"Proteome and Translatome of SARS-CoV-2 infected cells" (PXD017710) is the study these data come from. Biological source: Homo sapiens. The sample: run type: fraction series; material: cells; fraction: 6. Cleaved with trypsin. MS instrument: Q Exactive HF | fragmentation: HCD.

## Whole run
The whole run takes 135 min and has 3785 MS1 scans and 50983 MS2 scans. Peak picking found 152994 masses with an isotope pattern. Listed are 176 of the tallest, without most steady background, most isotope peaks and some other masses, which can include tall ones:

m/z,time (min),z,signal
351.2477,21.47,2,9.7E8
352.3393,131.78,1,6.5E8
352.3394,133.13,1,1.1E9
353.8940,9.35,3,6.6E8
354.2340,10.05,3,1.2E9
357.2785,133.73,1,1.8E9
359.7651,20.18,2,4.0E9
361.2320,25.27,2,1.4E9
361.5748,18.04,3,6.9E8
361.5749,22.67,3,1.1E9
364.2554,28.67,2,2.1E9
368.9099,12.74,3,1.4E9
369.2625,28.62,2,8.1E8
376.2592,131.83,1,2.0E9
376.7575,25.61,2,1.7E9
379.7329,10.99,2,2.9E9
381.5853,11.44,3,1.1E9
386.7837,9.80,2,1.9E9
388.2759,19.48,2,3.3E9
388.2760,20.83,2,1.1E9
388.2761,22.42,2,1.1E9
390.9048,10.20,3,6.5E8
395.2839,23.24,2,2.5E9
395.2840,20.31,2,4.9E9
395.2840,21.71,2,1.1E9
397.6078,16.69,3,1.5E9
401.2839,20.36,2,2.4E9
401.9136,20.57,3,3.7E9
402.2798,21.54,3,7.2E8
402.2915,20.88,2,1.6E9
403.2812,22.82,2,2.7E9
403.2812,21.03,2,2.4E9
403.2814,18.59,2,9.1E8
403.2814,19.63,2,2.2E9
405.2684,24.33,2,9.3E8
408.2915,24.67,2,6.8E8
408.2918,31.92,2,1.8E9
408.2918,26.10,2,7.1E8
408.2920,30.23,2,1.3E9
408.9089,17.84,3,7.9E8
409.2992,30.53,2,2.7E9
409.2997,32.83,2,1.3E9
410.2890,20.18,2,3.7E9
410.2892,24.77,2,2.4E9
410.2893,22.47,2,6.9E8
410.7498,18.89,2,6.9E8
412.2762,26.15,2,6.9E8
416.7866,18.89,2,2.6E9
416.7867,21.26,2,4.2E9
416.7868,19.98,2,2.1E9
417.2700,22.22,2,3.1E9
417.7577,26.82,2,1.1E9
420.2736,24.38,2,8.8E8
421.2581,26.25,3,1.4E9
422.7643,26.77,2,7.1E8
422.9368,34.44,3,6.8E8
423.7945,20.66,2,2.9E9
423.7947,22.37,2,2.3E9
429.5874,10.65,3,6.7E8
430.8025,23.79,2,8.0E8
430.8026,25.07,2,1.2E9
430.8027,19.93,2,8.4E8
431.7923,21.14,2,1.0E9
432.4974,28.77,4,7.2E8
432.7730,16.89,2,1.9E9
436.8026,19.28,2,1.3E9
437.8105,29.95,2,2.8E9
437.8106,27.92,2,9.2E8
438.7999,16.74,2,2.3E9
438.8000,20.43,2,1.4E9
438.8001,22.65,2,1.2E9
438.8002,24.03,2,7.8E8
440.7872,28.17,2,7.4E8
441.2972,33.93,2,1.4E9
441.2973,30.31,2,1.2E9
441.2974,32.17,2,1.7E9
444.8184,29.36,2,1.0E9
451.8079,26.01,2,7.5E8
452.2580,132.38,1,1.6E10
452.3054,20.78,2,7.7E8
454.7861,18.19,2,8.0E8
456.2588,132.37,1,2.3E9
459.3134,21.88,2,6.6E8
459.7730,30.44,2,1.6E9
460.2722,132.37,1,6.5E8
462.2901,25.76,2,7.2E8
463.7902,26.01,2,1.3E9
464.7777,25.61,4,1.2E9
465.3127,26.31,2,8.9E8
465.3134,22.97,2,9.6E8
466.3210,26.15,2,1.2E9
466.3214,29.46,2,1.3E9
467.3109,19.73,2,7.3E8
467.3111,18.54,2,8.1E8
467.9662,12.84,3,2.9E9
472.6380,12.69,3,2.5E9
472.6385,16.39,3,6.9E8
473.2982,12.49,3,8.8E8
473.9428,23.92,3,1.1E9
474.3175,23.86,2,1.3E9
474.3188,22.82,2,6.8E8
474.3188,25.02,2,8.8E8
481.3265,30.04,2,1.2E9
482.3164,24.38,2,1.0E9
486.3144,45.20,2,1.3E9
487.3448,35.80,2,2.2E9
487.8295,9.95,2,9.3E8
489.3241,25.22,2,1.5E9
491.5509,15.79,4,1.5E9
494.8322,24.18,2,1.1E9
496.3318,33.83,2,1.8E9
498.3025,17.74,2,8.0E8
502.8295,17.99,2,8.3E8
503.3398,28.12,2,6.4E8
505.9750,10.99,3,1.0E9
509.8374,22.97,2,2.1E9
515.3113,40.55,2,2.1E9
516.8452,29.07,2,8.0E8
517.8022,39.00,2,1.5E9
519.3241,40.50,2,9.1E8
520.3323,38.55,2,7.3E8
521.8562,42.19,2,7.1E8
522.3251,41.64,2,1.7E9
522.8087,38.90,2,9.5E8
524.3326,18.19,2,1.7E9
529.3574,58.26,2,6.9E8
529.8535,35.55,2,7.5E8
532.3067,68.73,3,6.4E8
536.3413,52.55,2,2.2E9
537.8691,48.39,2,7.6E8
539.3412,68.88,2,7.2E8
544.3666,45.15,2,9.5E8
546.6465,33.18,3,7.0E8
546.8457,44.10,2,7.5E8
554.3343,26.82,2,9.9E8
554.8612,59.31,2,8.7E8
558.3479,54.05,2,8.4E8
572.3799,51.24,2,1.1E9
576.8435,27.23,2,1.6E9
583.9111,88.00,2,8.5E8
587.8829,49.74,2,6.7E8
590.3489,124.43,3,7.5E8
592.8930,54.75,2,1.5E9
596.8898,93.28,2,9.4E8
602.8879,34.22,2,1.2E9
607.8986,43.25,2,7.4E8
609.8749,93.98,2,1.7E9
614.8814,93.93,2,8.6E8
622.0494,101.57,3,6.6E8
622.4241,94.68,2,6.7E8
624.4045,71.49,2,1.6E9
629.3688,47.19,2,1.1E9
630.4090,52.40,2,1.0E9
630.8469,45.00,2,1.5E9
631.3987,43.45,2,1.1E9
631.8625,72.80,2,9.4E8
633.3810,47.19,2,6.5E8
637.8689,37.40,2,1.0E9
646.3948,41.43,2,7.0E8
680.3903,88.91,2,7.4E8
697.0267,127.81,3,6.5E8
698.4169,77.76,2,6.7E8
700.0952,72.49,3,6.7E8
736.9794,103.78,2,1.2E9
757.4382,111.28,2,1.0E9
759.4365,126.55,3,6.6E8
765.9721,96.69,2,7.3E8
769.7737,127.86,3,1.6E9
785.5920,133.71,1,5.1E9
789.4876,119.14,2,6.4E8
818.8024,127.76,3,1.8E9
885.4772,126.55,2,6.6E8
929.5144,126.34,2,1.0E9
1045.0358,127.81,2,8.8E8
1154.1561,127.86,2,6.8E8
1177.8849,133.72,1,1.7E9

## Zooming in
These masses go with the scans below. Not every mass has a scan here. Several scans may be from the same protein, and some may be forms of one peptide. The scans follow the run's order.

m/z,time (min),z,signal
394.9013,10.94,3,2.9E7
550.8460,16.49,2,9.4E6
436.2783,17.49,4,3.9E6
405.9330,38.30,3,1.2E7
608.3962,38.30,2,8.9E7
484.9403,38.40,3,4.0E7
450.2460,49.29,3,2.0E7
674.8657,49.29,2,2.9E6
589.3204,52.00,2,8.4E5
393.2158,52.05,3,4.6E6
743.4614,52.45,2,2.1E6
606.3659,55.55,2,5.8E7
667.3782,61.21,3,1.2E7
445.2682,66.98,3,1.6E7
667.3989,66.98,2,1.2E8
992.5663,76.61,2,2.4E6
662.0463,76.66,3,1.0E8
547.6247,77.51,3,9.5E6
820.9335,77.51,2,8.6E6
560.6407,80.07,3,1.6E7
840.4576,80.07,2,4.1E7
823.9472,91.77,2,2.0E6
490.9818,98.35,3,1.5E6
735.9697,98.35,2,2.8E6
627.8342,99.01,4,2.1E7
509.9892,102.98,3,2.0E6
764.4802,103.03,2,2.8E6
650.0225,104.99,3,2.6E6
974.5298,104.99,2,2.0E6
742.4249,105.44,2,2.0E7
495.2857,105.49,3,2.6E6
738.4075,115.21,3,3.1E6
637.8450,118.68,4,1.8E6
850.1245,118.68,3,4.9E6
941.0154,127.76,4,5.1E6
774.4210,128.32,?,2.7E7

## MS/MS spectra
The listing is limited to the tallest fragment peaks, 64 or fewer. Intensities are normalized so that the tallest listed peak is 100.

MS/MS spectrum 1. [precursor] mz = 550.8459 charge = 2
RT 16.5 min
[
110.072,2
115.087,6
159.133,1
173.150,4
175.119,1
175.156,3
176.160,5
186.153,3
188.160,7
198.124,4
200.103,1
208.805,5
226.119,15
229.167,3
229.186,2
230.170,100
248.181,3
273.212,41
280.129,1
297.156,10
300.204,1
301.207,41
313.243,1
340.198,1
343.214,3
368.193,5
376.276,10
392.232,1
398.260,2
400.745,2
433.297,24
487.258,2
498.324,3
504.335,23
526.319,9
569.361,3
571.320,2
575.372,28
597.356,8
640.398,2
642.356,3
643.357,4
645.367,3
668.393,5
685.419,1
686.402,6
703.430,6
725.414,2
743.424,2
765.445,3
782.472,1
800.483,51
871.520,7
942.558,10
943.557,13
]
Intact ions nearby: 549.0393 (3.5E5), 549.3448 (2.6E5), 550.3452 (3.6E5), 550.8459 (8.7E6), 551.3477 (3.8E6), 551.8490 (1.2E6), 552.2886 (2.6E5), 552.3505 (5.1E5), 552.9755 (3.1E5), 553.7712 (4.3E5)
First choice: [TMT6plex]-APQAAGK[TMT6plex]
ID confidence: almost certain, 99%
Protein: Obg-like ATPase 1 (OLA1, Q9NTK5)
Explained peaks:
  198.124 internal-PQ-CO
  200.103 internal-QA
  226.119 internal-PQ
  230.170 tag ion
  273.212 a1+
  297.156 internal-PQA
  301.207 b1+
  368.193 internal-PQAA
  376.276 y1+
  392.232 y6-NH3++
  398.260 b2+
  400.745 y6++
  433.297 y2+
  498.324 a3+
  504.335 y3+
  526.319 b3+
  569.361 a4+
  575.372 y4+
  597.356 b4+
  640.398 a5+
  668.393 b5+
  686.402 y5-NH3+
  703.430 y5+
  725.414 b6+
  800.483 y6+

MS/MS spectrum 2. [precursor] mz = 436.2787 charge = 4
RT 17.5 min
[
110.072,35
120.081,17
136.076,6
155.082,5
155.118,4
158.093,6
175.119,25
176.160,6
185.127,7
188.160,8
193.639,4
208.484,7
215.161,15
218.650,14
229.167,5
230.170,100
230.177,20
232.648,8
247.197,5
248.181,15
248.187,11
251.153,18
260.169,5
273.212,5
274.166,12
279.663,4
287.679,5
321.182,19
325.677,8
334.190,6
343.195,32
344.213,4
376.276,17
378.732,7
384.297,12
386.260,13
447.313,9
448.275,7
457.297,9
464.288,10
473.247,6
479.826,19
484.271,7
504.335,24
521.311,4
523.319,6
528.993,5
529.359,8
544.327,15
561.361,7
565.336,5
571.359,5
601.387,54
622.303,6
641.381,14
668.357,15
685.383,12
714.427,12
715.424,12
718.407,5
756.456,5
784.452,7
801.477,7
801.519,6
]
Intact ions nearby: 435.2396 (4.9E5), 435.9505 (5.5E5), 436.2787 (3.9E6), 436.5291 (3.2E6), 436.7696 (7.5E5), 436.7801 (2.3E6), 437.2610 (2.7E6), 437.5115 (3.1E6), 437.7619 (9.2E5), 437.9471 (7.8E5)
First choice: no confident match

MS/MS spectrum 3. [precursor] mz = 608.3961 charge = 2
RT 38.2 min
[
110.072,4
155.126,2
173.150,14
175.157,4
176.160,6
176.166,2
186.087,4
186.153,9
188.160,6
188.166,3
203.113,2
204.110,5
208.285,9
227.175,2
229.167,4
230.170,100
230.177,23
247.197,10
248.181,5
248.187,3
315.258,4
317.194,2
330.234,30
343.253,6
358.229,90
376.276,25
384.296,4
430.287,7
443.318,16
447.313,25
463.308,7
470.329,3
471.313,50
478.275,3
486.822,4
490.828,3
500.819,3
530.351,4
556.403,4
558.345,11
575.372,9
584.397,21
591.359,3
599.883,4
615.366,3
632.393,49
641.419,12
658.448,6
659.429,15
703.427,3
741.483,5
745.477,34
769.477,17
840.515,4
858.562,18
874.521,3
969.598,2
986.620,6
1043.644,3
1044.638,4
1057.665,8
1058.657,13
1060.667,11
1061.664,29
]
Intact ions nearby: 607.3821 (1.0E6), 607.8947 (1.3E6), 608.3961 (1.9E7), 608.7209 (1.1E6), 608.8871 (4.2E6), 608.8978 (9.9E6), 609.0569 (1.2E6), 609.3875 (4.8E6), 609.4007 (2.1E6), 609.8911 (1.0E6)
First choice: [TMT6plex]-QIIGQAK[TMT6plex]
ID confidence: almost certain, 99%
Protein: Cytochrome c oxidase subunit NDUFA4 (NDUFA4, O00483)
Explained peaks:
  186.087 internal-GQ
  227.175 internal-II
  230.170 tag ion
  330.234 a1+
  358.229 b1+
  376.276 y1+
  430.287 y2-NH3+
  443.318 a2+
  447.313 y2+
  471.313 b2+
  556.403 a3+
  558.345 y3-NH3+
  575.372 y3+
  584.397 b3+
  599.883 precursor-NH3++
  615.366 y4-NH3+
  632.393 y4+
  641.419 b4+
  741.483 a5+
  745.477 y5+
  769.477 b5+
  840.515 b6+
  858.562 y6+

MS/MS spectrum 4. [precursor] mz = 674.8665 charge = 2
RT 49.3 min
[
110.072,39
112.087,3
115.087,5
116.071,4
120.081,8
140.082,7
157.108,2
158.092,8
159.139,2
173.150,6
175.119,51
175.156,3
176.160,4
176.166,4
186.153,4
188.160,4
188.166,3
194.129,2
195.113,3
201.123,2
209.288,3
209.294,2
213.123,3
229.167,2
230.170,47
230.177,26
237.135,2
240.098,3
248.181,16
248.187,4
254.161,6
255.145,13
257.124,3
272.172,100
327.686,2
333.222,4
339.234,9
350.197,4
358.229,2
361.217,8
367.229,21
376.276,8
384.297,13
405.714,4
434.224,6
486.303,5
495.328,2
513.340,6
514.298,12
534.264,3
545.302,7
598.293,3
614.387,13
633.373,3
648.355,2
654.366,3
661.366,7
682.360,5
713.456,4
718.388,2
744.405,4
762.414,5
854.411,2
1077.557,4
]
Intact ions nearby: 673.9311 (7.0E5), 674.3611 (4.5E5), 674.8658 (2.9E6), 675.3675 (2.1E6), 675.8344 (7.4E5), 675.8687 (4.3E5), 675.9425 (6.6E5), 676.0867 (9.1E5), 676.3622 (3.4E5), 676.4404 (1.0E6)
First choice: [TMT6plex]-HFFTVTDPR
ID confidence: almost certain, 98%
Protein: Sideroflexin-1 (SFXN1, Q9H9B4) (or a close relative)
Explained peaks:
  110.072 imm H
  112.087 imm R-NH3
  120.081 imm F
  157.108 y1-H2O+
  158.092 y1-NH3+
  175.119 y1+
  201.123 internal-TV
  230.170 tag ion
  254.161 y2-H2O+
  255.145 y2-NH3+
  272.172 y2+
  339.234 a1+
  367.229 b1+
  486.303 a2+
  514.298 b2+
  633.373 a3+
  661.366 b3+
  744.405 b4-H2O+
  762.414 b4+
  1077.557 b7+

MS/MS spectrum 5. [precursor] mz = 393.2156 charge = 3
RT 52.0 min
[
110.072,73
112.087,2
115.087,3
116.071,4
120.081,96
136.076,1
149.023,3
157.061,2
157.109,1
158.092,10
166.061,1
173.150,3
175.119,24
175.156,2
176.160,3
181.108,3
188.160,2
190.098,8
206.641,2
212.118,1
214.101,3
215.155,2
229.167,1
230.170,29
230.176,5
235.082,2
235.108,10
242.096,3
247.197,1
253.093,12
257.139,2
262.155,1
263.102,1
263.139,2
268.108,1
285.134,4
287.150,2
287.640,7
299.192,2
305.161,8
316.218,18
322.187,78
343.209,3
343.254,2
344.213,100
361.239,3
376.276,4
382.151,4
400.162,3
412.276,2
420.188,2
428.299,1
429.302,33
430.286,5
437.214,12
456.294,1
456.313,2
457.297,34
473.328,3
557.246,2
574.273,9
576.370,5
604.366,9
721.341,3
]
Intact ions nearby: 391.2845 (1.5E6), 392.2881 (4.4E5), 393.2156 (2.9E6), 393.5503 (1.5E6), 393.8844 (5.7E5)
First choice: [TMT6plex]-NIFHDFR
ID confidence: almost certain, 99%
Protein: Solute carrier family 26 member 6 (SLC26A6, Q9BXS9)
Explained peaks:
  110.072 imm H
  112.087 imm R-NH3
  120.081 imm F
  157.109 y1-H2O+
  158.092 y1-NH3+
  175.119 y1+
  230.170 tag ion
  235.108 internal-DF-CO
  253.093 internal-HD
  257.139 internal-FH-CO
  263.102 internal-DF
  285.134 internal-FH
  287.640 y4++
  305.161 y2-NH3+
  316.218 a1+
  322.187 y2+
  344.213 b1+
  400.162 internal-FHD
  420.188 y3-NH3+
  429.302 a2+
  437.214 y3+
  457.297 b2+
  557.246 y4-NH3+
  574.273 y4+
  576.370 a3+
  604.366 b3+
  721.341 y5+

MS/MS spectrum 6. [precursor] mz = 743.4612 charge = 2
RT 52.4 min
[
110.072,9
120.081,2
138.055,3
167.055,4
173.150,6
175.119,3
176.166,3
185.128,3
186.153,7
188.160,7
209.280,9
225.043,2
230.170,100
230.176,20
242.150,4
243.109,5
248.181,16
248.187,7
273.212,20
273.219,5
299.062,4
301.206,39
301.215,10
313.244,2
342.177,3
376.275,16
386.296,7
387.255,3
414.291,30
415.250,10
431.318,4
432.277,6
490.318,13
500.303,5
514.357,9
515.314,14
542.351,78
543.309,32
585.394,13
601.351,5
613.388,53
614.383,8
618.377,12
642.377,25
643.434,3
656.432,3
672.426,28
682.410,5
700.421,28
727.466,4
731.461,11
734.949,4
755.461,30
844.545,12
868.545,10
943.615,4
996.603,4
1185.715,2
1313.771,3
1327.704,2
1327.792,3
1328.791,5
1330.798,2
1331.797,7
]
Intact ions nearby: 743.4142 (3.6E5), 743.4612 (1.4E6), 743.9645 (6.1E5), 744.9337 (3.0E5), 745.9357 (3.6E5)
First choice: [TMT6plex]-ANQVLLQNK[TMT6plex]
ID confidence: almost certain, 99%
Protein: BRCA1-associated protein (BRAP, Q7Z569)
Explained peaks:
  230.170 tag ion
  273.212 a1+
  301.206 b1+
  342.177 internal-NQV
  376.275 y1+
  387.255 a2+
  415.250 b2+
  490.318 y2+
  515.314 a3+
  543.309 b3+
  601.351 y3-NH3+
  614.383 a4+
  618.377 y3+
  642.377 b4+
  727.466 a5+
  731.461 y4+
  734.949 precursor-NH3++
  755.461 b5+
  844.545 y5+
  868.545 b6+
  943.615 y6+
  996.603 b7+
  1185.715 y8+

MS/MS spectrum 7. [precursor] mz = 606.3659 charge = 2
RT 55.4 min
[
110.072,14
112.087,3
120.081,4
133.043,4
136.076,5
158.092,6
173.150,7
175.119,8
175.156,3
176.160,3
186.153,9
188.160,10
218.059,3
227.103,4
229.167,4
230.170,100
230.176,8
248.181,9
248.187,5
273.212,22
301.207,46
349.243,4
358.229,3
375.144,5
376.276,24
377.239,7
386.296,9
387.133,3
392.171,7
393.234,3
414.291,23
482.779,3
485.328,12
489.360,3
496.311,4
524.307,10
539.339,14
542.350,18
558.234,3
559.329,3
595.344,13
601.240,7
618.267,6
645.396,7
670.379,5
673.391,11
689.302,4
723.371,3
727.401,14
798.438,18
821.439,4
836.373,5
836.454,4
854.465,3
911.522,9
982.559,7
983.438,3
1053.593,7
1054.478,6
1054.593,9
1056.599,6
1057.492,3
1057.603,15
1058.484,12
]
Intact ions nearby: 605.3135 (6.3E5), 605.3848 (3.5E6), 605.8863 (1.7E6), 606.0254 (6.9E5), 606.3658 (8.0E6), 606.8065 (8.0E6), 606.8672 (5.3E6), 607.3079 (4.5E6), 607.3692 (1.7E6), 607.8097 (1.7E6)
First choice: [TMT6plex]-AIAGMYK[TMT6plex]
ID confidence: almost certain, 99%
Protein: Protein PRRC1 (PRRC1, Q96M27)
Explained peaks:
  136.076 imm Y
  230.170 tag ion
  273.212 a1+
  301.207 b1+
  376.276 y1+
  386.296 a2+
  414.291 b2+
  485.328 b3+
  539.339 y2+
  542.350 b4+
  645.396 a5+
  670.379 y3+
  673.391 b5+
  727.401 y4+
  798.438 y5+
  836.454 b6+
  911.522 y6+
Apparently also in the isolation window: [TMT6plex]-FFAPEC[Carbamidomethyl]GR [z=2] - y1+ 175.119, y3+ 392.171, b2+ 524.307, b3+ 595.344, y5+ 618.267, y6+ 689.302, b5+ 821.439, y7+ 836.373

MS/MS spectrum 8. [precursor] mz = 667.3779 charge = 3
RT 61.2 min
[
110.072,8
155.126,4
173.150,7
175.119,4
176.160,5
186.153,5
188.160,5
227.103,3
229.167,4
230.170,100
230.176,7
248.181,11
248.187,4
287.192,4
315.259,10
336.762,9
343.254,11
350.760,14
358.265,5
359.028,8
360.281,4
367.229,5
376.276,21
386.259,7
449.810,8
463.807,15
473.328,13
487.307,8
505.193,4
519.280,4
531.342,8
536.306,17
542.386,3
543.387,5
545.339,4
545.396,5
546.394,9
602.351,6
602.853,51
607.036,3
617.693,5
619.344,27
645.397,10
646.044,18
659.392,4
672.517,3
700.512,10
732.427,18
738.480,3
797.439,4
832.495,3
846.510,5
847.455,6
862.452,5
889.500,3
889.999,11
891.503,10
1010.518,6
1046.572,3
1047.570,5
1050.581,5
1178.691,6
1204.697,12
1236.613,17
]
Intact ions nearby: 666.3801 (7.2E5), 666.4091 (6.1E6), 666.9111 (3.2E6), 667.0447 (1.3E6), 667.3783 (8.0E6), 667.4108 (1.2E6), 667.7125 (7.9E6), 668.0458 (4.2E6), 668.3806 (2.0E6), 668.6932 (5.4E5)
First choice: [TMT6plex]-LK[TMT6plex]PEYDIM[Oxidation]C[Carbamidomethyl]K[TMT6plex]
ID confidence: almost certain, 99%
Protein: Obg-like ATPase 1 (OLA1, Q9NTK5)
Explained peaks:
  230.170 tag ion
  315.259 a1+
  343.254 b1+
  350.760 b2++
  358.265 y1-H2O+
  376.276 y1+
  463.807 b4++
  505.193 internal-PEYD
  519.280 y2-NH3+
  536.306 y2+
  545.339 b5++
  602.853 b6++
  619.344 y3-CH4SO+
  646.044 precursor-CH4SO+++
  659.392 b7++
  672.517 a2+
  700.512 b2+
  732.427 y4-CH4SO+
  847.455 y5-CH4SO+
  1010.518 y6-CH4SO+
  1204.697 b6+
  1236.613 y8-CH4SO+

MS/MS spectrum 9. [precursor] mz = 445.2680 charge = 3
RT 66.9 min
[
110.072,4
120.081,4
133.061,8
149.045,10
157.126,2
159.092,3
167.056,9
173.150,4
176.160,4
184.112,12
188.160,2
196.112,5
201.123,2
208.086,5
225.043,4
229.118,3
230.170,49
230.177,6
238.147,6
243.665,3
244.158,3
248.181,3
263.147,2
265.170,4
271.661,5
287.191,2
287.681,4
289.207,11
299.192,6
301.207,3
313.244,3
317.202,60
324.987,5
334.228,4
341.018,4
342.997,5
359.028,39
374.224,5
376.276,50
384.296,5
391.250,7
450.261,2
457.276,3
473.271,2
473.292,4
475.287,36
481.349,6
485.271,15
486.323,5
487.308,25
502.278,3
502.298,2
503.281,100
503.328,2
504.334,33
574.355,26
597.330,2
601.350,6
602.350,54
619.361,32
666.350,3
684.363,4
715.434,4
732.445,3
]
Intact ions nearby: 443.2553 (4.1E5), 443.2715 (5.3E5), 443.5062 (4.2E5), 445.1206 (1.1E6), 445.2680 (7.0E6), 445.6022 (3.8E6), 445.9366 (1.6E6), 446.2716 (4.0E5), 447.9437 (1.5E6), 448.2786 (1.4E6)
First choice: [TMT6plex]-SWVIDQK[TMT6plex]
ID confidence: almost certain, 99%
Protein: Obg-like ATPase 1 (OLA1, Q9NTK5)
Explained peaks:
  159.092 imm W
  201.123 internal-ID-CO
  229.118 internal-ID
  230.170 tag ion
  244.158 y2-NH3++
  289.207 a1+
  317.202 b1+
  376.276 y1+
  475.287 a2+
  485.271 b2-H2O+
  486.323 y2-H2O+
  487.308 y2-NH3+
  503.281 b2+
  504.334 y2+
  574.355 a3+
  601.350 y3-H2O+
  602.350 b3+
  619.361 y3+
  715.434 b4+
  732.445 y4+

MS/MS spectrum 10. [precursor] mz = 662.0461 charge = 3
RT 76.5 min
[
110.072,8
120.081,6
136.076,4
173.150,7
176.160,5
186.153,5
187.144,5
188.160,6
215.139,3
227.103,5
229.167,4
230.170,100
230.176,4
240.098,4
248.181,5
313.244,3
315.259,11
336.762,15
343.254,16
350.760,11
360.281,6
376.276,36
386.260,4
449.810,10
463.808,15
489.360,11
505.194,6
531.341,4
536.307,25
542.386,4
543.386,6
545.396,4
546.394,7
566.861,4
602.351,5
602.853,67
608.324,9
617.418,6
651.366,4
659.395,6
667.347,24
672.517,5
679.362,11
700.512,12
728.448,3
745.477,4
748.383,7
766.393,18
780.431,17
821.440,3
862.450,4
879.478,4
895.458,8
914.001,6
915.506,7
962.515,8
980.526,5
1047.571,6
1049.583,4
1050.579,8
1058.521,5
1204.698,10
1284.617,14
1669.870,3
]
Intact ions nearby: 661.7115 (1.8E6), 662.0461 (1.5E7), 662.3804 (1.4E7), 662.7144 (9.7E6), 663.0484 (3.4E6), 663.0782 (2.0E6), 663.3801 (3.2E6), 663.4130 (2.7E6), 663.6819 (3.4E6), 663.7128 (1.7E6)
Against scan 8, the neutral mass is about 16.00 Da lighter. Shared peaks include scan 8's b2+, b2++, b4++, b6+, b6++, b7++, y1+ and y2+.
First choice: [TMT6plex]-LK[TMT6plex]PEYDIMC[Carbamidomethyl]K[TMT6plex]
ID confidence: almost certain, 99%
Protein: Obg-like ATPase 1 (OLA1, Q9NTK5)
Explained peaks:
  136.076 imm Y
  227.103 internal-PE
  230.170 tag ion
  315.259 a1+
  343.254 b1+
  350.760 b2++
  376.276 y1+
  463.808 b4++
  505.194 internal-PEYD
  536.307 y2+
  602.853 b6++
  659.395 b7++
  667.347 y3+
  672.517 a2+
  700.512 b2+
  780.431 y4+
  821.440 y9++
  895.458 y5+
  1058.521 y6+
  1204.698 b6+
  1284.617 y8+

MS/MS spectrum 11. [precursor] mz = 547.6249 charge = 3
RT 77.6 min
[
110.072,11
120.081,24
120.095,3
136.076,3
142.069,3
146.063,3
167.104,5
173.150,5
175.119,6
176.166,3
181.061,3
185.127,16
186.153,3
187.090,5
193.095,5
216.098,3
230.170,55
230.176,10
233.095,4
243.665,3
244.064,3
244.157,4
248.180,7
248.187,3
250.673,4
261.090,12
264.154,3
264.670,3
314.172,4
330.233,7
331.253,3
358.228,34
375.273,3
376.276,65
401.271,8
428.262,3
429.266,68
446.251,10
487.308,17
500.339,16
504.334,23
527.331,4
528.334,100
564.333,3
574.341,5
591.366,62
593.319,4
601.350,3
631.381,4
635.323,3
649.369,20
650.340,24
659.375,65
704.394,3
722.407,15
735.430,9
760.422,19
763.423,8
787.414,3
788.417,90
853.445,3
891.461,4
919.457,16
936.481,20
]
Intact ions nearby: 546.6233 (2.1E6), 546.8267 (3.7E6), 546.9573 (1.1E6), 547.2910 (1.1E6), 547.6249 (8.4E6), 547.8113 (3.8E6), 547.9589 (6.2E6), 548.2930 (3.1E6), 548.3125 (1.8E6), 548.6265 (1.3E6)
First choice: [TMT6plex]-QAVMEMMSQK[TMT6plex]
ID confidence: almost certain, 99%
Protein: Prefoldin subunit 5 (PFDN5, Q99471)
Explained peaks:
  216.098 internal-SQ
  230.170 tag ion
  233.095 internal-ME-CO
  244.157 y2-NH3++
  261.090 internal-ME
  330.233 a1+
  358.228 b1+
  376.276 y1+
  401.271 a2+
  429.266 b2+
  487.308 y2-NH3+
  500.339 a3+
  504.334 y2+
  528.334 b3+
  574.341 y3-NH3+
  591.366 y3+
  631.381 a4+
  659.375 b4+
  704.394 y4-H2O+
  722.407 y4+
  760.422 a5+
  788.417 b5+
  853.445 y5+
  891.461 a6+
  919.457 b6+

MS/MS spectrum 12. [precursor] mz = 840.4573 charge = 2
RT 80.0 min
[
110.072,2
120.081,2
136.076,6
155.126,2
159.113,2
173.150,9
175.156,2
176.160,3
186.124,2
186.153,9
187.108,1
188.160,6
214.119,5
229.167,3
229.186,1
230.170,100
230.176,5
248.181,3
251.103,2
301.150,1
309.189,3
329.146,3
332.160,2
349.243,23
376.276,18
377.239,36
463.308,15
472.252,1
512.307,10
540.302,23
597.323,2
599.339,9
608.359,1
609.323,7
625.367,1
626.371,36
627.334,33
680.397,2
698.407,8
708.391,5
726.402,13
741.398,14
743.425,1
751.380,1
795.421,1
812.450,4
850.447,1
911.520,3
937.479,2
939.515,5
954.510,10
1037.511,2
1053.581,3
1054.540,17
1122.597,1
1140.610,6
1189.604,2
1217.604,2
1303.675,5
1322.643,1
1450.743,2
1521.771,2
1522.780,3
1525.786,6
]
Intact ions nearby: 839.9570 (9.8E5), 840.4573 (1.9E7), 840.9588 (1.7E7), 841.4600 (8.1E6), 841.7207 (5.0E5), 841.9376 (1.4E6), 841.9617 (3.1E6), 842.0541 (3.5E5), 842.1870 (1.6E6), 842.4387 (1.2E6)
First choice: [TMT6plex]-FYSVNVDYSK[TMT6plex]
ID confidence: almost certain, 99%
Protein: Cytochrome c oxidase subunit NDUFA4 (NDUFA4, O00483)
Explained peaks:
  120.081 imm F
  136.076 imm Y
  159.113 internal-SV-CO
  186.124 internal-VN-CO
  187.108 internal-SV
  214.119 internal-VN
  230.170 tag ion
  251.103 internal-YS
  301.150 internal-SVN
  329.146 internal-NVD
  349.243 a1+
  376.276 y1+
  377.239 b1+
  463.308 y2+
  512.307 a2+
  540.302 b2+
  599.339 a3+
  608.359 y3-H2O+
  609.323 b3-H2O+
  626.371 y3+
  627.334 b3+
  698.407 a4+
  708.391 b4-H2O+
  726.402 b4+
  741.398 y4+
  911.520 a6+
  937.479 y6-NH3+
  939.515 b6+
  954.510 y6+
  1037.511 b7-NH3+
  1053.581 y7+
  1054.540 b7+
  1122.597 y8-H2O+
  1140.610 y8+
  1189.604 a8+
  1217.604 b8+
  1303.675 y9+

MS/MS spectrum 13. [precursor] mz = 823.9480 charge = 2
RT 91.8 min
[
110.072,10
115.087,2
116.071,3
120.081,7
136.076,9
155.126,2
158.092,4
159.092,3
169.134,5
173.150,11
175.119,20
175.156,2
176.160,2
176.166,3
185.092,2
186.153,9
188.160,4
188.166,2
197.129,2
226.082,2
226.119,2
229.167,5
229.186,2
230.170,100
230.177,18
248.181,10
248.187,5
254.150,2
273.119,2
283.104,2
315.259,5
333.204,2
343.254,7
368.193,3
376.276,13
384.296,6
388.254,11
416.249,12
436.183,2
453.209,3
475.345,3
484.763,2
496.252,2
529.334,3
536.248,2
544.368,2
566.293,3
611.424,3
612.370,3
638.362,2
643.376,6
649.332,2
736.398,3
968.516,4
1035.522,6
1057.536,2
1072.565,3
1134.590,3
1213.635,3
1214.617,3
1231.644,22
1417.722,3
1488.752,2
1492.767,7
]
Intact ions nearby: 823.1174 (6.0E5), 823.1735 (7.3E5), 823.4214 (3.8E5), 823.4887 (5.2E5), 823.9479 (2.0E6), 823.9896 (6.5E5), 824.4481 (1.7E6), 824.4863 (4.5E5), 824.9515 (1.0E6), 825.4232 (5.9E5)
First choice: [TMT6plex]-WPVGNQGLLYDR
ID confidence: almost certain, 99%
Protein: Molybdenum cofactor sulfurase (MOCOS, Q96EN8)
Explained peaks:
  136.076 imm Y
  158.092 y1-NH3+
  159.092 imm W
  175.119 y1+
  230.170 tag ion
  254.150 internal-PVG
  273.119 y2-NH3+
  368.193 internal-PVGN
  388.254 a1+
  416.249 b1+
  436.183 y3-NH3+
  453.209 y3+
  496.252 internal-PVGNQ
  566.293 y4+
  612.370 b3+
  736.398 y6+
  968.516 b7+
  1035.522 y9+
  1134.590 y10+
  1213.635 y11-H2O+
  1214.617 y11-NH3+
  1231.644 y11+

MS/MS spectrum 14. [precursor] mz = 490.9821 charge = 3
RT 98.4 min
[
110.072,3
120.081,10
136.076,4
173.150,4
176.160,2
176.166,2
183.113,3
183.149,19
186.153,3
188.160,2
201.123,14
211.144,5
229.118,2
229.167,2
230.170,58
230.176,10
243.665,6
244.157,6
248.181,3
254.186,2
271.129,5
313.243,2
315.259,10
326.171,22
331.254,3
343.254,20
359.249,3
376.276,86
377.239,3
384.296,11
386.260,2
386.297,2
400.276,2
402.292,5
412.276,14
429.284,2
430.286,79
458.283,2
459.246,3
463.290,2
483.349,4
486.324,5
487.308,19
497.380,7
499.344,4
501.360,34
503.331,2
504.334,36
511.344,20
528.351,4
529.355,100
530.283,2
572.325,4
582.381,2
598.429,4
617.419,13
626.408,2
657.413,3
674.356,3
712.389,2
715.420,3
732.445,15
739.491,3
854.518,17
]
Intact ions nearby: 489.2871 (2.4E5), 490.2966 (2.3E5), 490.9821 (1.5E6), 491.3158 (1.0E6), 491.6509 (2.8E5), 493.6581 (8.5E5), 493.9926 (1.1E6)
First choice: [TMT6plex]-ISVPIDLQK[TMT6plex]
ID confidence: almost certain, 99%
Protein: DNA primase small subunit (PRIM1, P49642)
Explained peaks:
  183.149 internal-PI-CO
  201.123 internal-ID-CO
  211.144 internal-PI
  229.118 internal-ID
  230.170 tag ion
  244.157 y2-NH3++
  315.259 a1+
  326.171 internal-PID
  343.254 b1+
  359.249 y1-NH3+
  376.276 y1+
  402.292 a2+
  412.276 b2-H2O+
  430.286 b2+
  486.324 y2-H2O+
  487.308 y2-NH3+
  501.360 a3+
  504.334 y2+
  511.344 b3-H2O+
  529.355 b3+
  617.419 y3+
  626.408 b4+
  715.420 y4-NH3+
  732.445 y4+
  739.491 b5+
  854.518 b6+

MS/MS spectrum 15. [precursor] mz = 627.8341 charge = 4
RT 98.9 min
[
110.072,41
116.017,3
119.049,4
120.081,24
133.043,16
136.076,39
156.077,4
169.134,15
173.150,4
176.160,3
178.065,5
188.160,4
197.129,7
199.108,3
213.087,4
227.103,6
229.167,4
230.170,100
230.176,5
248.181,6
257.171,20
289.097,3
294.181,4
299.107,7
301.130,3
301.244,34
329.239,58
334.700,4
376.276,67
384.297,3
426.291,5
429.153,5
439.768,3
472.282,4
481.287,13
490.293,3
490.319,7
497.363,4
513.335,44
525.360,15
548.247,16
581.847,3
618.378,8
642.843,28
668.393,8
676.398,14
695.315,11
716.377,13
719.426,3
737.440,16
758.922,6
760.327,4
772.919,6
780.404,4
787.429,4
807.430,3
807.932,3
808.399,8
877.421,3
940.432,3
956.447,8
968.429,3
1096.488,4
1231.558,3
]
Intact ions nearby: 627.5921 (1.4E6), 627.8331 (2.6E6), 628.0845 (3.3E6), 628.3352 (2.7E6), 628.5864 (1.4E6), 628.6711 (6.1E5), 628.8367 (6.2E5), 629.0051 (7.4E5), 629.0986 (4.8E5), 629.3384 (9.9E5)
First choice: [TMT6plex]-VPVPDERFDFLC[Carbamidomethyl]QYHK[TMT6plex]
ID confidence: almost certain, 99%
Protein: Obg-like ATPase 1 (OLA1, Q9NTK5)
Explained peaks:
  110.072 imm H
  120.081 imm F
  133.043 imm C(cam)
  136.076 imm Y
  169.134 internal-PV-CO
  197.129 internal-PV
  213.087 internal-PD
  230.170 tag ion
  257.171 y2++
  289.097 internal-C[Carbamidomethyl]Q
  294.181 internal-PVP
  301.130 internal-YH
  301.244 a1+
  329.239 b1+
  376.276 y1+
  426.291 b2+
  497.363 a3+
  513.335 y2+
  525.360 b3+
  548.247 internal-DERF
  642.843 b9++
  676.398 y3+
  716.377 b10++
  719.426 b5-H2O+
  737.440 b5+
  760.327 internal-PDERFD
  772.919 b11++
  787.429 y4-NH3+

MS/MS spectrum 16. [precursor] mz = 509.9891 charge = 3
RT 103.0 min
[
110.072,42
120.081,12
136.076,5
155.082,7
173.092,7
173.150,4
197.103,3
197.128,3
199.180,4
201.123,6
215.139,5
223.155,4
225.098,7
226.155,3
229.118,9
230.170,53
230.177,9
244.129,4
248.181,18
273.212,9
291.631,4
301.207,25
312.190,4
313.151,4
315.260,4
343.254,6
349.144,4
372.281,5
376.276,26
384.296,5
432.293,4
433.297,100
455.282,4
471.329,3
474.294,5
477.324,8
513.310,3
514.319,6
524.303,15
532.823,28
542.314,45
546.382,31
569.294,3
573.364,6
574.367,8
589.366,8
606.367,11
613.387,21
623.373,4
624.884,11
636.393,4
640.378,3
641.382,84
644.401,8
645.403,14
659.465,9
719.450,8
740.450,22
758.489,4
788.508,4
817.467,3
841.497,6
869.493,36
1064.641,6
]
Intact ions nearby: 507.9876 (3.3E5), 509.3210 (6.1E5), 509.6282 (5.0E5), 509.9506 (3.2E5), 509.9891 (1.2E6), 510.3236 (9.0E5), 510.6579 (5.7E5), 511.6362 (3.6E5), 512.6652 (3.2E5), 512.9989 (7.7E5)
First choice: [TMT6plex]-APGSVVELLGK[TMT6plex]
ID confidence: almost certain, 99%
Protein: Phenylalanine--tRNA ligase, mitochondrial (FARS2, O95363)
Explained peaks:
  155.082 internal-PG
  201.123 internal-VE-CO
  229.118 internal-VE
  230.170 tag ion
  244.129 internal-GSV
  273.212 a1+
  301.207 b1+
  376.276 y1+
  433.297 y2+
  455.282 b3+
  514.319 a4+
  524.303 b4-H2O+
  542.314 b4+
  546.382 y3+
  569.294 internal-PGSVVE
  613.387 a5+
  623.373 b5-H2O+
  641.382 b5+
  659.465 y4+
  740.450 b6+
  788.508 y5+
  841.497 a7+
  869.493 b7+

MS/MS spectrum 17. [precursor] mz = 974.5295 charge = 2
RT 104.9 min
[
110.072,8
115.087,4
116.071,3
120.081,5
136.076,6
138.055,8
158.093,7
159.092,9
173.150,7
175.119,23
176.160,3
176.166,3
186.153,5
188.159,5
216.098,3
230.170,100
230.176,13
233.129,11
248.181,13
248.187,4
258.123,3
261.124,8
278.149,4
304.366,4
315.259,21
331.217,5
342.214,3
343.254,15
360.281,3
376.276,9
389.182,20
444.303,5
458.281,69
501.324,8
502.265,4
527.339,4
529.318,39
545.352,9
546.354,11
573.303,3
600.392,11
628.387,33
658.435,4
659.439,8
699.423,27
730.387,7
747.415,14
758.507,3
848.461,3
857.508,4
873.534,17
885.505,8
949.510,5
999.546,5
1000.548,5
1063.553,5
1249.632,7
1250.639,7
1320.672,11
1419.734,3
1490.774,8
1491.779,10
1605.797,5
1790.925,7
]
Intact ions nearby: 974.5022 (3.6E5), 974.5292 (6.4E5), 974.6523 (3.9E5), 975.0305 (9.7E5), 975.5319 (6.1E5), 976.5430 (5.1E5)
First choice: [TMT6plex]-IDAVAWNTTPYQLAR
ID confidence: almost certain, 99%
Protein: Threonine--tRNA ligase, mitochondrial (TARS2, Q9BW92)
Explained peaks:
  136.076 imm Y
  158.093 y1-NH3+
  159.092 imm W
  175.119 y1+
  216.098 internal-NT
  230.170 tag ion
  233.129 internal-PY-CO
  258.123 internal-AW
  261.124 internal-PY
  315.259 a1+
  342.214 y3-NH3+
  343.254 b1+
  389.182 internal-PYQ
  458.281 b2+
  501.324 a3+
  502.265 internal-PYQL
  529.318 b3+
  573.303 internal-PYQLA
  600.392 a4+
  628.387 b4+
  699.423 b5+
  730.387 y6-NH3+
  747.415 y6+
  848.461 y7+
  857.508 a6+
  885.505 b6+
  949.510 y8+
  999.546 b7+
  1000.548 b7+ iso1
  1063.553 y9+
  1249.632 y10+
  1250.639 y10+ iso1
  1320.672 y11+
  1419.734 y12+
  1490.774 y13+
  1491.779 y13+ iso1
  1605.797 y14+

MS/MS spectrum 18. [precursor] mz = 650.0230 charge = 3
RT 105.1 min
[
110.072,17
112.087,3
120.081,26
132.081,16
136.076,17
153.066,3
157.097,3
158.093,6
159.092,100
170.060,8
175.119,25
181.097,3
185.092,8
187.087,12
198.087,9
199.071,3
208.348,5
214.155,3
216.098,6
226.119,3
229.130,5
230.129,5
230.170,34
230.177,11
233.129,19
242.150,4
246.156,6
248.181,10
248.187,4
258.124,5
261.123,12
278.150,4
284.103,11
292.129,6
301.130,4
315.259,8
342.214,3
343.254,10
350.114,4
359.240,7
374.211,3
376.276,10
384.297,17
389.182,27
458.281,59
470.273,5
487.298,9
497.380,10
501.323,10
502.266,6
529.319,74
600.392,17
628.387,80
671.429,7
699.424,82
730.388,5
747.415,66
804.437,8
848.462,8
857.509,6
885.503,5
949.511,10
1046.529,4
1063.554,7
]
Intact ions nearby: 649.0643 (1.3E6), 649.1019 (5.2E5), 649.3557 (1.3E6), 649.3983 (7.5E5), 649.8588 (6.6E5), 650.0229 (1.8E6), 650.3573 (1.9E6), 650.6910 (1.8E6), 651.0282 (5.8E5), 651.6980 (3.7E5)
The same neutral mass as scan 17, in a different charge state and at about the same time. Recurring here: that scan's b4+, b5+, b6+, y1+, y6+, y7+, y8+ and y9+.
First choice: [TMT6plex]-IDAVAWNTTPYQLAR
ID confidence: almost certain, 99%
Protein: Threonine--tRNA ligase, mitochondrial (TARS2, Q9BW92)
Explained peaks:
  112.087 imm R-NH3
  136.076 imm Y
  158.093 y1-NH3+
  159.092 imm W
  175.119 y1+
  198.087 internal-NT-H2O
  214.155 internal-QL-CO
  216.098 internal-NT
  229.130 y2-NH3+
  230.129 internal-AW-CO
  230.170 tag ion
  233.129 internal-PY-CO
  242.150 internal-QL
  246.156 y2+
  258.124 internal-AW
  261.123 internal-PY
  292.129 internal-YQ
  301.130 internal-WN
  315.259 a1+
  342.214 y3-NH3+
  343.254 b1+
  359.240 y3+
  374.211 y6++
  389.182 internal-PYQ
  458.281 b2+
  470.273 y4-NH3+
  487.298 y4+
  501.323 a3+
  502.266 internal-PYQL
  529.319 b3+
  600.392 a4+
  628.387 b4+
  671.429 a5+
  699.424 b5+
  730.388 y6-NH3+
  747.415 y6+
  848.462 y7+
  857.509 a6+
  885.503 b6+
  949.511 y8+
  1046.529 y9-NH3+
  1063.554 y9+

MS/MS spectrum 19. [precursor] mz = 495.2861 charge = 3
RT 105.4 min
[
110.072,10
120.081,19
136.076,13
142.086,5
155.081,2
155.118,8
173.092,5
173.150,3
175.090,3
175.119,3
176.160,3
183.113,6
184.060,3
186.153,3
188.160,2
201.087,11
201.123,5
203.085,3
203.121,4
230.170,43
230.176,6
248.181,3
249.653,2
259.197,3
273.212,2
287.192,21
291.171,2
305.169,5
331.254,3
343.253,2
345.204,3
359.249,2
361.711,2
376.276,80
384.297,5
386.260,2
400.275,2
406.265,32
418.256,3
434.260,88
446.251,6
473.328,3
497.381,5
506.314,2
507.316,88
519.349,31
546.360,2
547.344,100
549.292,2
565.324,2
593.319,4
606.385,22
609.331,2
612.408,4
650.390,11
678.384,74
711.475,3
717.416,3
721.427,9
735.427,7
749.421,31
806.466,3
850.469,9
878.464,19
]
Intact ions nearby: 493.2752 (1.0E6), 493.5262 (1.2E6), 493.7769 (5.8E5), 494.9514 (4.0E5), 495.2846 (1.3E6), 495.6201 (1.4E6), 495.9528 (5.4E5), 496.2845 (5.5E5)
First choice: [TMT6plex]-GFIMAEVMK[TMT6plex]
ID confidence: almost certain, 99%
Protein: Obg-like ATPase 1 (OLA1, Q9NTK5)
Explained peaks:
  120.081 imm F
  173.092 internal-AE-CO
  175.090 internal-MA-CO
  201.087 internal-AE
  203.085 internal-MA
  230.170 tag ion
  259.197 a1+
  287.192 b1+
  359.249 y1-NH3+
  376.276 y1+
  406.265 a2+
  434.260 b2+
  507.316 y2+
  519.349 a3+
  547.344 b3+
  606.385 y3+
  650.390 a4+
  678.384 b4+
  717.416 y4-H2O+
  721.427 a5+
  735.427 y4+
  749.421 b5+
  806.466 y5+
  850.469 a6+
  878.464 b6+

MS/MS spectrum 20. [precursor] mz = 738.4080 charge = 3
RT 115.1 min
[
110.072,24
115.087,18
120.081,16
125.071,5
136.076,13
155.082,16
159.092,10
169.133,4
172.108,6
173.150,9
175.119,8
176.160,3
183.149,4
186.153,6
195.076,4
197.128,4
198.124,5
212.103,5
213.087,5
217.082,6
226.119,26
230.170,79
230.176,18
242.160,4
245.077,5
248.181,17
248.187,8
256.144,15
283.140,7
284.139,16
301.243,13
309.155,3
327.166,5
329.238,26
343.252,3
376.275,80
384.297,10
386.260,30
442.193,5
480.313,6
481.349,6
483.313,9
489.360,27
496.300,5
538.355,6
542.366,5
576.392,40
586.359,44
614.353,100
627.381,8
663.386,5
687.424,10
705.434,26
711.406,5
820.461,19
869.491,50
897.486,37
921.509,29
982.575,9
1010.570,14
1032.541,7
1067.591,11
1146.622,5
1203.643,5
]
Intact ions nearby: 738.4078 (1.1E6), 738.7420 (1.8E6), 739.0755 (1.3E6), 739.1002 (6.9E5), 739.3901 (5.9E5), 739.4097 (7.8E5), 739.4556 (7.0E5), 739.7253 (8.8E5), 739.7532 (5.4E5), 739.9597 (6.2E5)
First choice: [TMT6plex]-VGPMPWLGPQTDESIK[TMT6plex]
ID confidence: almost certain, 99%
Protein: Ferrochelatase, mitochondrial (FECH, P22830)
Explained peaks:
  155.082 internal-GP
  159.092 imm W
  198.124 internal-PQ-CO
  217.082 internal-TD
  226.119 internal-PQ
  230.170 tag ion
  245.077 internal-DE
  256.144 internal-PW-CO
  283.140 internal-GPQ
  284.139 internal-PW
  301.243 a1+
  309.155 internal-PQT-H2O
  327.166 internal-PQT
  329.238 b1+
  376.275 y1+
  386.260 b2+
  442.193 internal-PQTD
  483.313 b3+
  489.360 y2+
  576.392 y3+
  586.359 a4+
  614.353 b4+
  687.424 y4-H2O+
  705.434 y4+
  711.406 b5+
  820.461 y5+
  869.491 a6+
  897.486 b6+
  921.509 y6+
  982.575 a7+
  1010.570 b7+
  1032.541 y7-NH3+
  1067.591 b8+
  1146.622 y8+
  1203.643 y9+

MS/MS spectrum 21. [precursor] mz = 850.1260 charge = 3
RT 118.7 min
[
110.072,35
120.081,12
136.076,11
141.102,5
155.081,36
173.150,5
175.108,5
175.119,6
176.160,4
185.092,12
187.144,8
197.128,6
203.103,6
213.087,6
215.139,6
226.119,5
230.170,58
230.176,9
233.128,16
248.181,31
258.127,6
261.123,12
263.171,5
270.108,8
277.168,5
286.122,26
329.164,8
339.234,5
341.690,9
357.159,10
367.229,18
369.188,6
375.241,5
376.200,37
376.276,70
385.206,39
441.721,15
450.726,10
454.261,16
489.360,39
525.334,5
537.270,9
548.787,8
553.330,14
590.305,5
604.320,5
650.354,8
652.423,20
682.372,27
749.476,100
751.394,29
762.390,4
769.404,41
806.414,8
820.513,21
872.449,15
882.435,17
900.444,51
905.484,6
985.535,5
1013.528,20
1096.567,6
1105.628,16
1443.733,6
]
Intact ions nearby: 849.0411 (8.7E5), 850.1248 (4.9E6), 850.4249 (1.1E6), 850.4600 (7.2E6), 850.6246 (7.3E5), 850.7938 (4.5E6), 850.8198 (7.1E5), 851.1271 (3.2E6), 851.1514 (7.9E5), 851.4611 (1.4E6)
First choice: [TMT6plex]-HSVESMITTLDPGMAPYIK[TMT6plex]
ID confidence: almost certain, 99%
Protein: Protein PRRC1 (PRRC1, Q96M27)
Explained peaks:
  110.072 imm H
  136.076 imm Y
  155.081 internal-PG
  175.108 internal-TT-CO
  185.092 internal-DP-CO
  187.144 internal-IT-CO
  197.128 internal-IT-H2O
  203.103 internal-TT
  213.087 internal-DP
  215.139 internal-IT
  230.170 tag ion
  233.128 internal-PY-CO
  261.123 internal-PY
  270.108 internal-DPG
  277.168 b3++
  286.122 internal-PGM
  339.234 a1+
  341.690 b4++
  357.159 internal-PGMA
  367.229 b1+
  375.241 y4++
  376.200 b5-H2O++
  376.276 y1+
  385.206 b5++
  441.721 b6-H2O++
  450.726 b6++
  454.261 b2+
  489.360 y2+
  525.334 a3+
  548.787 b8-H2O++
  553.330 b3+
  652.423 y3+
  682.372 b4+
  749.476 y4+
  751.394 b5-H2O+
  769.404 b5+
  820.513 y5+
  872.449 a6+
  882.435 b6-H2O+
  900.444 b6+
  985.535 a7+
  1013.528 b7+
  1096.567 b8-H2O+
  1105.628 y8+
  1443.733 b11+

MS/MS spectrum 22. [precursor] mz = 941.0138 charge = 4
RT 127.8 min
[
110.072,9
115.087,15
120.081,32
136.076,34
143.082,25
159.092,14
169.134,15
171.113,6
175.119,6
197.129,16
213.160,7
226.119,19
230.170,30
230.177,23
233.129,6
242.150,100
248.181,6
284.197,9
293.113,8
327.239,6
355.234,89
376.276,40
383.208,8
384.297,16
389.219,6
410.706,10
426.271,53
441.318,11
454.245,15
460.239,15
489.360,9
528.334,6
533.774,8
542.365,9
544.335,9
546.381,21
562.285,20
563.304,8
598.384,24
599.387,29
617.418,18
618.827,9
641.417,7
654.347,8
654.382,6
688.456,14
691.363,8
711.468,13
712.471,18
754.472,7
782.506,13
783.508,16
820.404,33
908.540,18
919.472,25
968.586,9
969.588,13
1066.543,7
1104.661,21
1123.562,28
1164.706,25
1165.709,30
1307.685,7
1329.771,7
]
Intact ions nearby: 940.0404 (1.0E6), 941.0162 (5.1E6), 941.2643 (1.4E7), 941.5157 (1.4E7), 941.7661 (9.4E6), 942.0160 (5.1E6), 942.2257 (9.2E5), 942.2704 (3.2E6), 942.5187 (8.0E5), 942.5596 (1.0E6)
First choice: [TMT6plex]-DAFQEVFGLAVVVGEAGQSNIAPQPVGYAAGLK[TMT6plex]
ID confidence: almost certain, 99%
Protein: Protein PRRC1 (PRRC1, Q96M27)
Explained peaks:
  120.081 imm F
  136.076 imm Y
  230.170 tag ion
  242.150 internal-GLA
  284.197 internal-LAV
  355.234 internal-VVVG
  376.276 y1+
  389.219 internal-FGLA
  489.360 y2+
  546.381 y3+
  563.304 b3+
  617.418 y4+
  688.456 y5+
  691.363 b4+
  820.404 b5+
  908.540 y7+
  919.472 b6+
  1066.543 b7+
  1104.661 y9+
  1123.562 b8+
  1307.685 b10+
  1329.771 y11+

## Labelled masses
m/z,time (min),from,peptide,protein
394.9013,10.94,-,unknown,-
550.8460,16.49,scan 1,[TMT6plex]-APQAAGK[TMT6plex],OLA1
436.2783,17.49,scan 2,unknown,-
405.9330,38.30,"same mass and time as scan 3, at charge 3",[TMT6plex]-QIIGQAK[TMT6plex],NDUFA4
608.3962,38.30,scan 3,[TMT6plex]-QIIGQAK[TMT6plex],NDUFA4
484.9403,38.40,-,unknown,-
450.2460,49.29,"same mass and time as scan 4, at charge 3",[TMT6plex]-HFFTVTDPR,SFXN1 (or a close relative)
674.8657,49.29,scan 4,[TMT6plex]-HFFTVTDPR,SFXN1 (or a close relative)
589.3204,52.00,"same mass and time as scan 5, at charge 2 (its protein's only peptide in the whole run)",[TMT6plex]-NIFHDFR,SLC26A6 (rests on one peptide)
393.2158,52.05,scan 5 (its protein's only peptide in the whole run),[TMT6plex]-NIFHDFR,SLC26A6 (rests on one peptide)
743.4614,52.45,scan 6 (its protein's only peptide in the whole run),[TMT6plex]-ANQVLLQNK[TMT6plex],BRAP (rests on one peptide)
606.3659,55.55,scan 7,[TMT6plex]-AIAGMYK[TMT6plex],PRRC1
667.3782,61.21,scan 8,[TMT6plex]-LK[TMT6plex]PEYDIM[Oxidation]C[Carbamidomethyl]K[TMT6plex],OLA1
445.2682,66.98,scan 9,[TMT6plex]-SWVIDQK[TMT6plex],OLA1
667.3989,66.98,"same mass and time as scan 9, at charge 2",[TMT6plex]-SWVIDQK[TMT6plex],OLA1
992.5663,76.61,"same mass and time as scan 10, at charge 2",[TMT6plex]-LK[TMT6plex]PEYDIMC[Carbamidomethyl]K[TMT6plex],OLA1
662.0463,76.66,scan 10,[TMT6plex]-LK[TMT6plex]PEYDIMC[Carbamidomethyl]K[TMT6plex],OLA1
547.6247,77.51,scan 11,[TMT6plex]-QAVMEMMSQK[TMT6plex],PFDN5
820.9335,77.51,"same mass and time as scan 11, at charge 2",[TMT6plex]-QAVMEMMSQK[TMT6plex],PFDN5
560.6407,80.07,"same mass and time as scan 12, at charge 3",[TMT6plex]-FYSVNVDYSK[TMT6plex],NDUFA4
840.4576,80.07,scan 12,[TMT6plex]-FYSVNVDYSK[TMT6plex],NDUFA4
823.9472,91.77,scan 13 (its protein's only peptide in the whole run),[TMT6plex]-WPVGNQGLLYDR,MOCOS (rests on one peptide)
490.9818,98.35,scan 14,[TMT6plex]-ISVPIDLQK[TMT6plex],PRIM1
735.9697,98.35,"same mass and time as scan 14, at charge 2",[TMT6plex]-ISVPIDLQK[TMT6plex],PRIM1
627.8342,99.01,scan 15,[TMT6plex]-VPVPDERFDFLC[Carbamidomethyl]QYHK[TMT6plex],OLA1
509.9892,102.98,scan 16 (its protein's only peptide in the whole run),[TMT6plex]-APGSVVELLGK[TMT6plex],FARS2 (rests on one peptide)
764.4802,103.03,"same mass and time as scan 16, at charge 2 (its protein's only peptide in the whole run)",[TMT6plex]-APGSVVELLGK[TMT6plex],FARS2 (rests on one peptide)
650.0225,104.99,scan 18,[TMT6plex]-IDAVAWNTTPYQLAR,TARS2
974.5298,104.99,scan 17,[TMT6plex]-IDAVAWNTTPYQLAR,TARS2
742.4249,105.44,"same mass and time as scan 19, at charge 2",[TMT6plex]-GFIMAEVMK[TMT6plex],OLA1
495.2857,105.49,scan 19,[TMT6plex]-GFIMAEVMK[TMT6plex],OLA1
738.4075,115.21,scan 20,[TMT6plex]-VGPMPWLGPQTDESIK[TMT6plex],FECH
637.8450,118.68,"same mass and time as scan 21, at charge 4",[TMT6plex]-HSVESMITTLDPGMAPYIK[TMT6plex],PRRC1
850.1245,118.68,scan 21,[TMT6plex]-HSVESMITTLDPGMAPYIK[TMT6plex],PRRC1
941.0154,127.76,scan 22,[TMT6plex]-DAFQEVFGLAVVVGEAGQSNIAPQPVGYAAGLK[TMT6plex],PRRC1
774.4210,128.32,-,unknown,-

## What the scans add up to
- Scans 1, 8, 9, 10, 15 and 19: 5 peptides of Obg-like ATPase 1 (OLA1, Q9NTK5). These scans cover residues 64-79, 179-188, 191-197, 327-333 and 341-349 of its 396 residues.
- Scans 3 and 12: 2 peptides of Cytochrome c oxidase subunit NDUFA4 (NDUFA4, O00483). These scans cover residues 4-10 and 64-73 of its 81 residues.
- Scans 7, 21 and 22: 3 peptides of Protein PRRC1 (PRRC1, Q96M27). These scans cover residues 235-253, 275-307 and 431-437 of its 445 residues.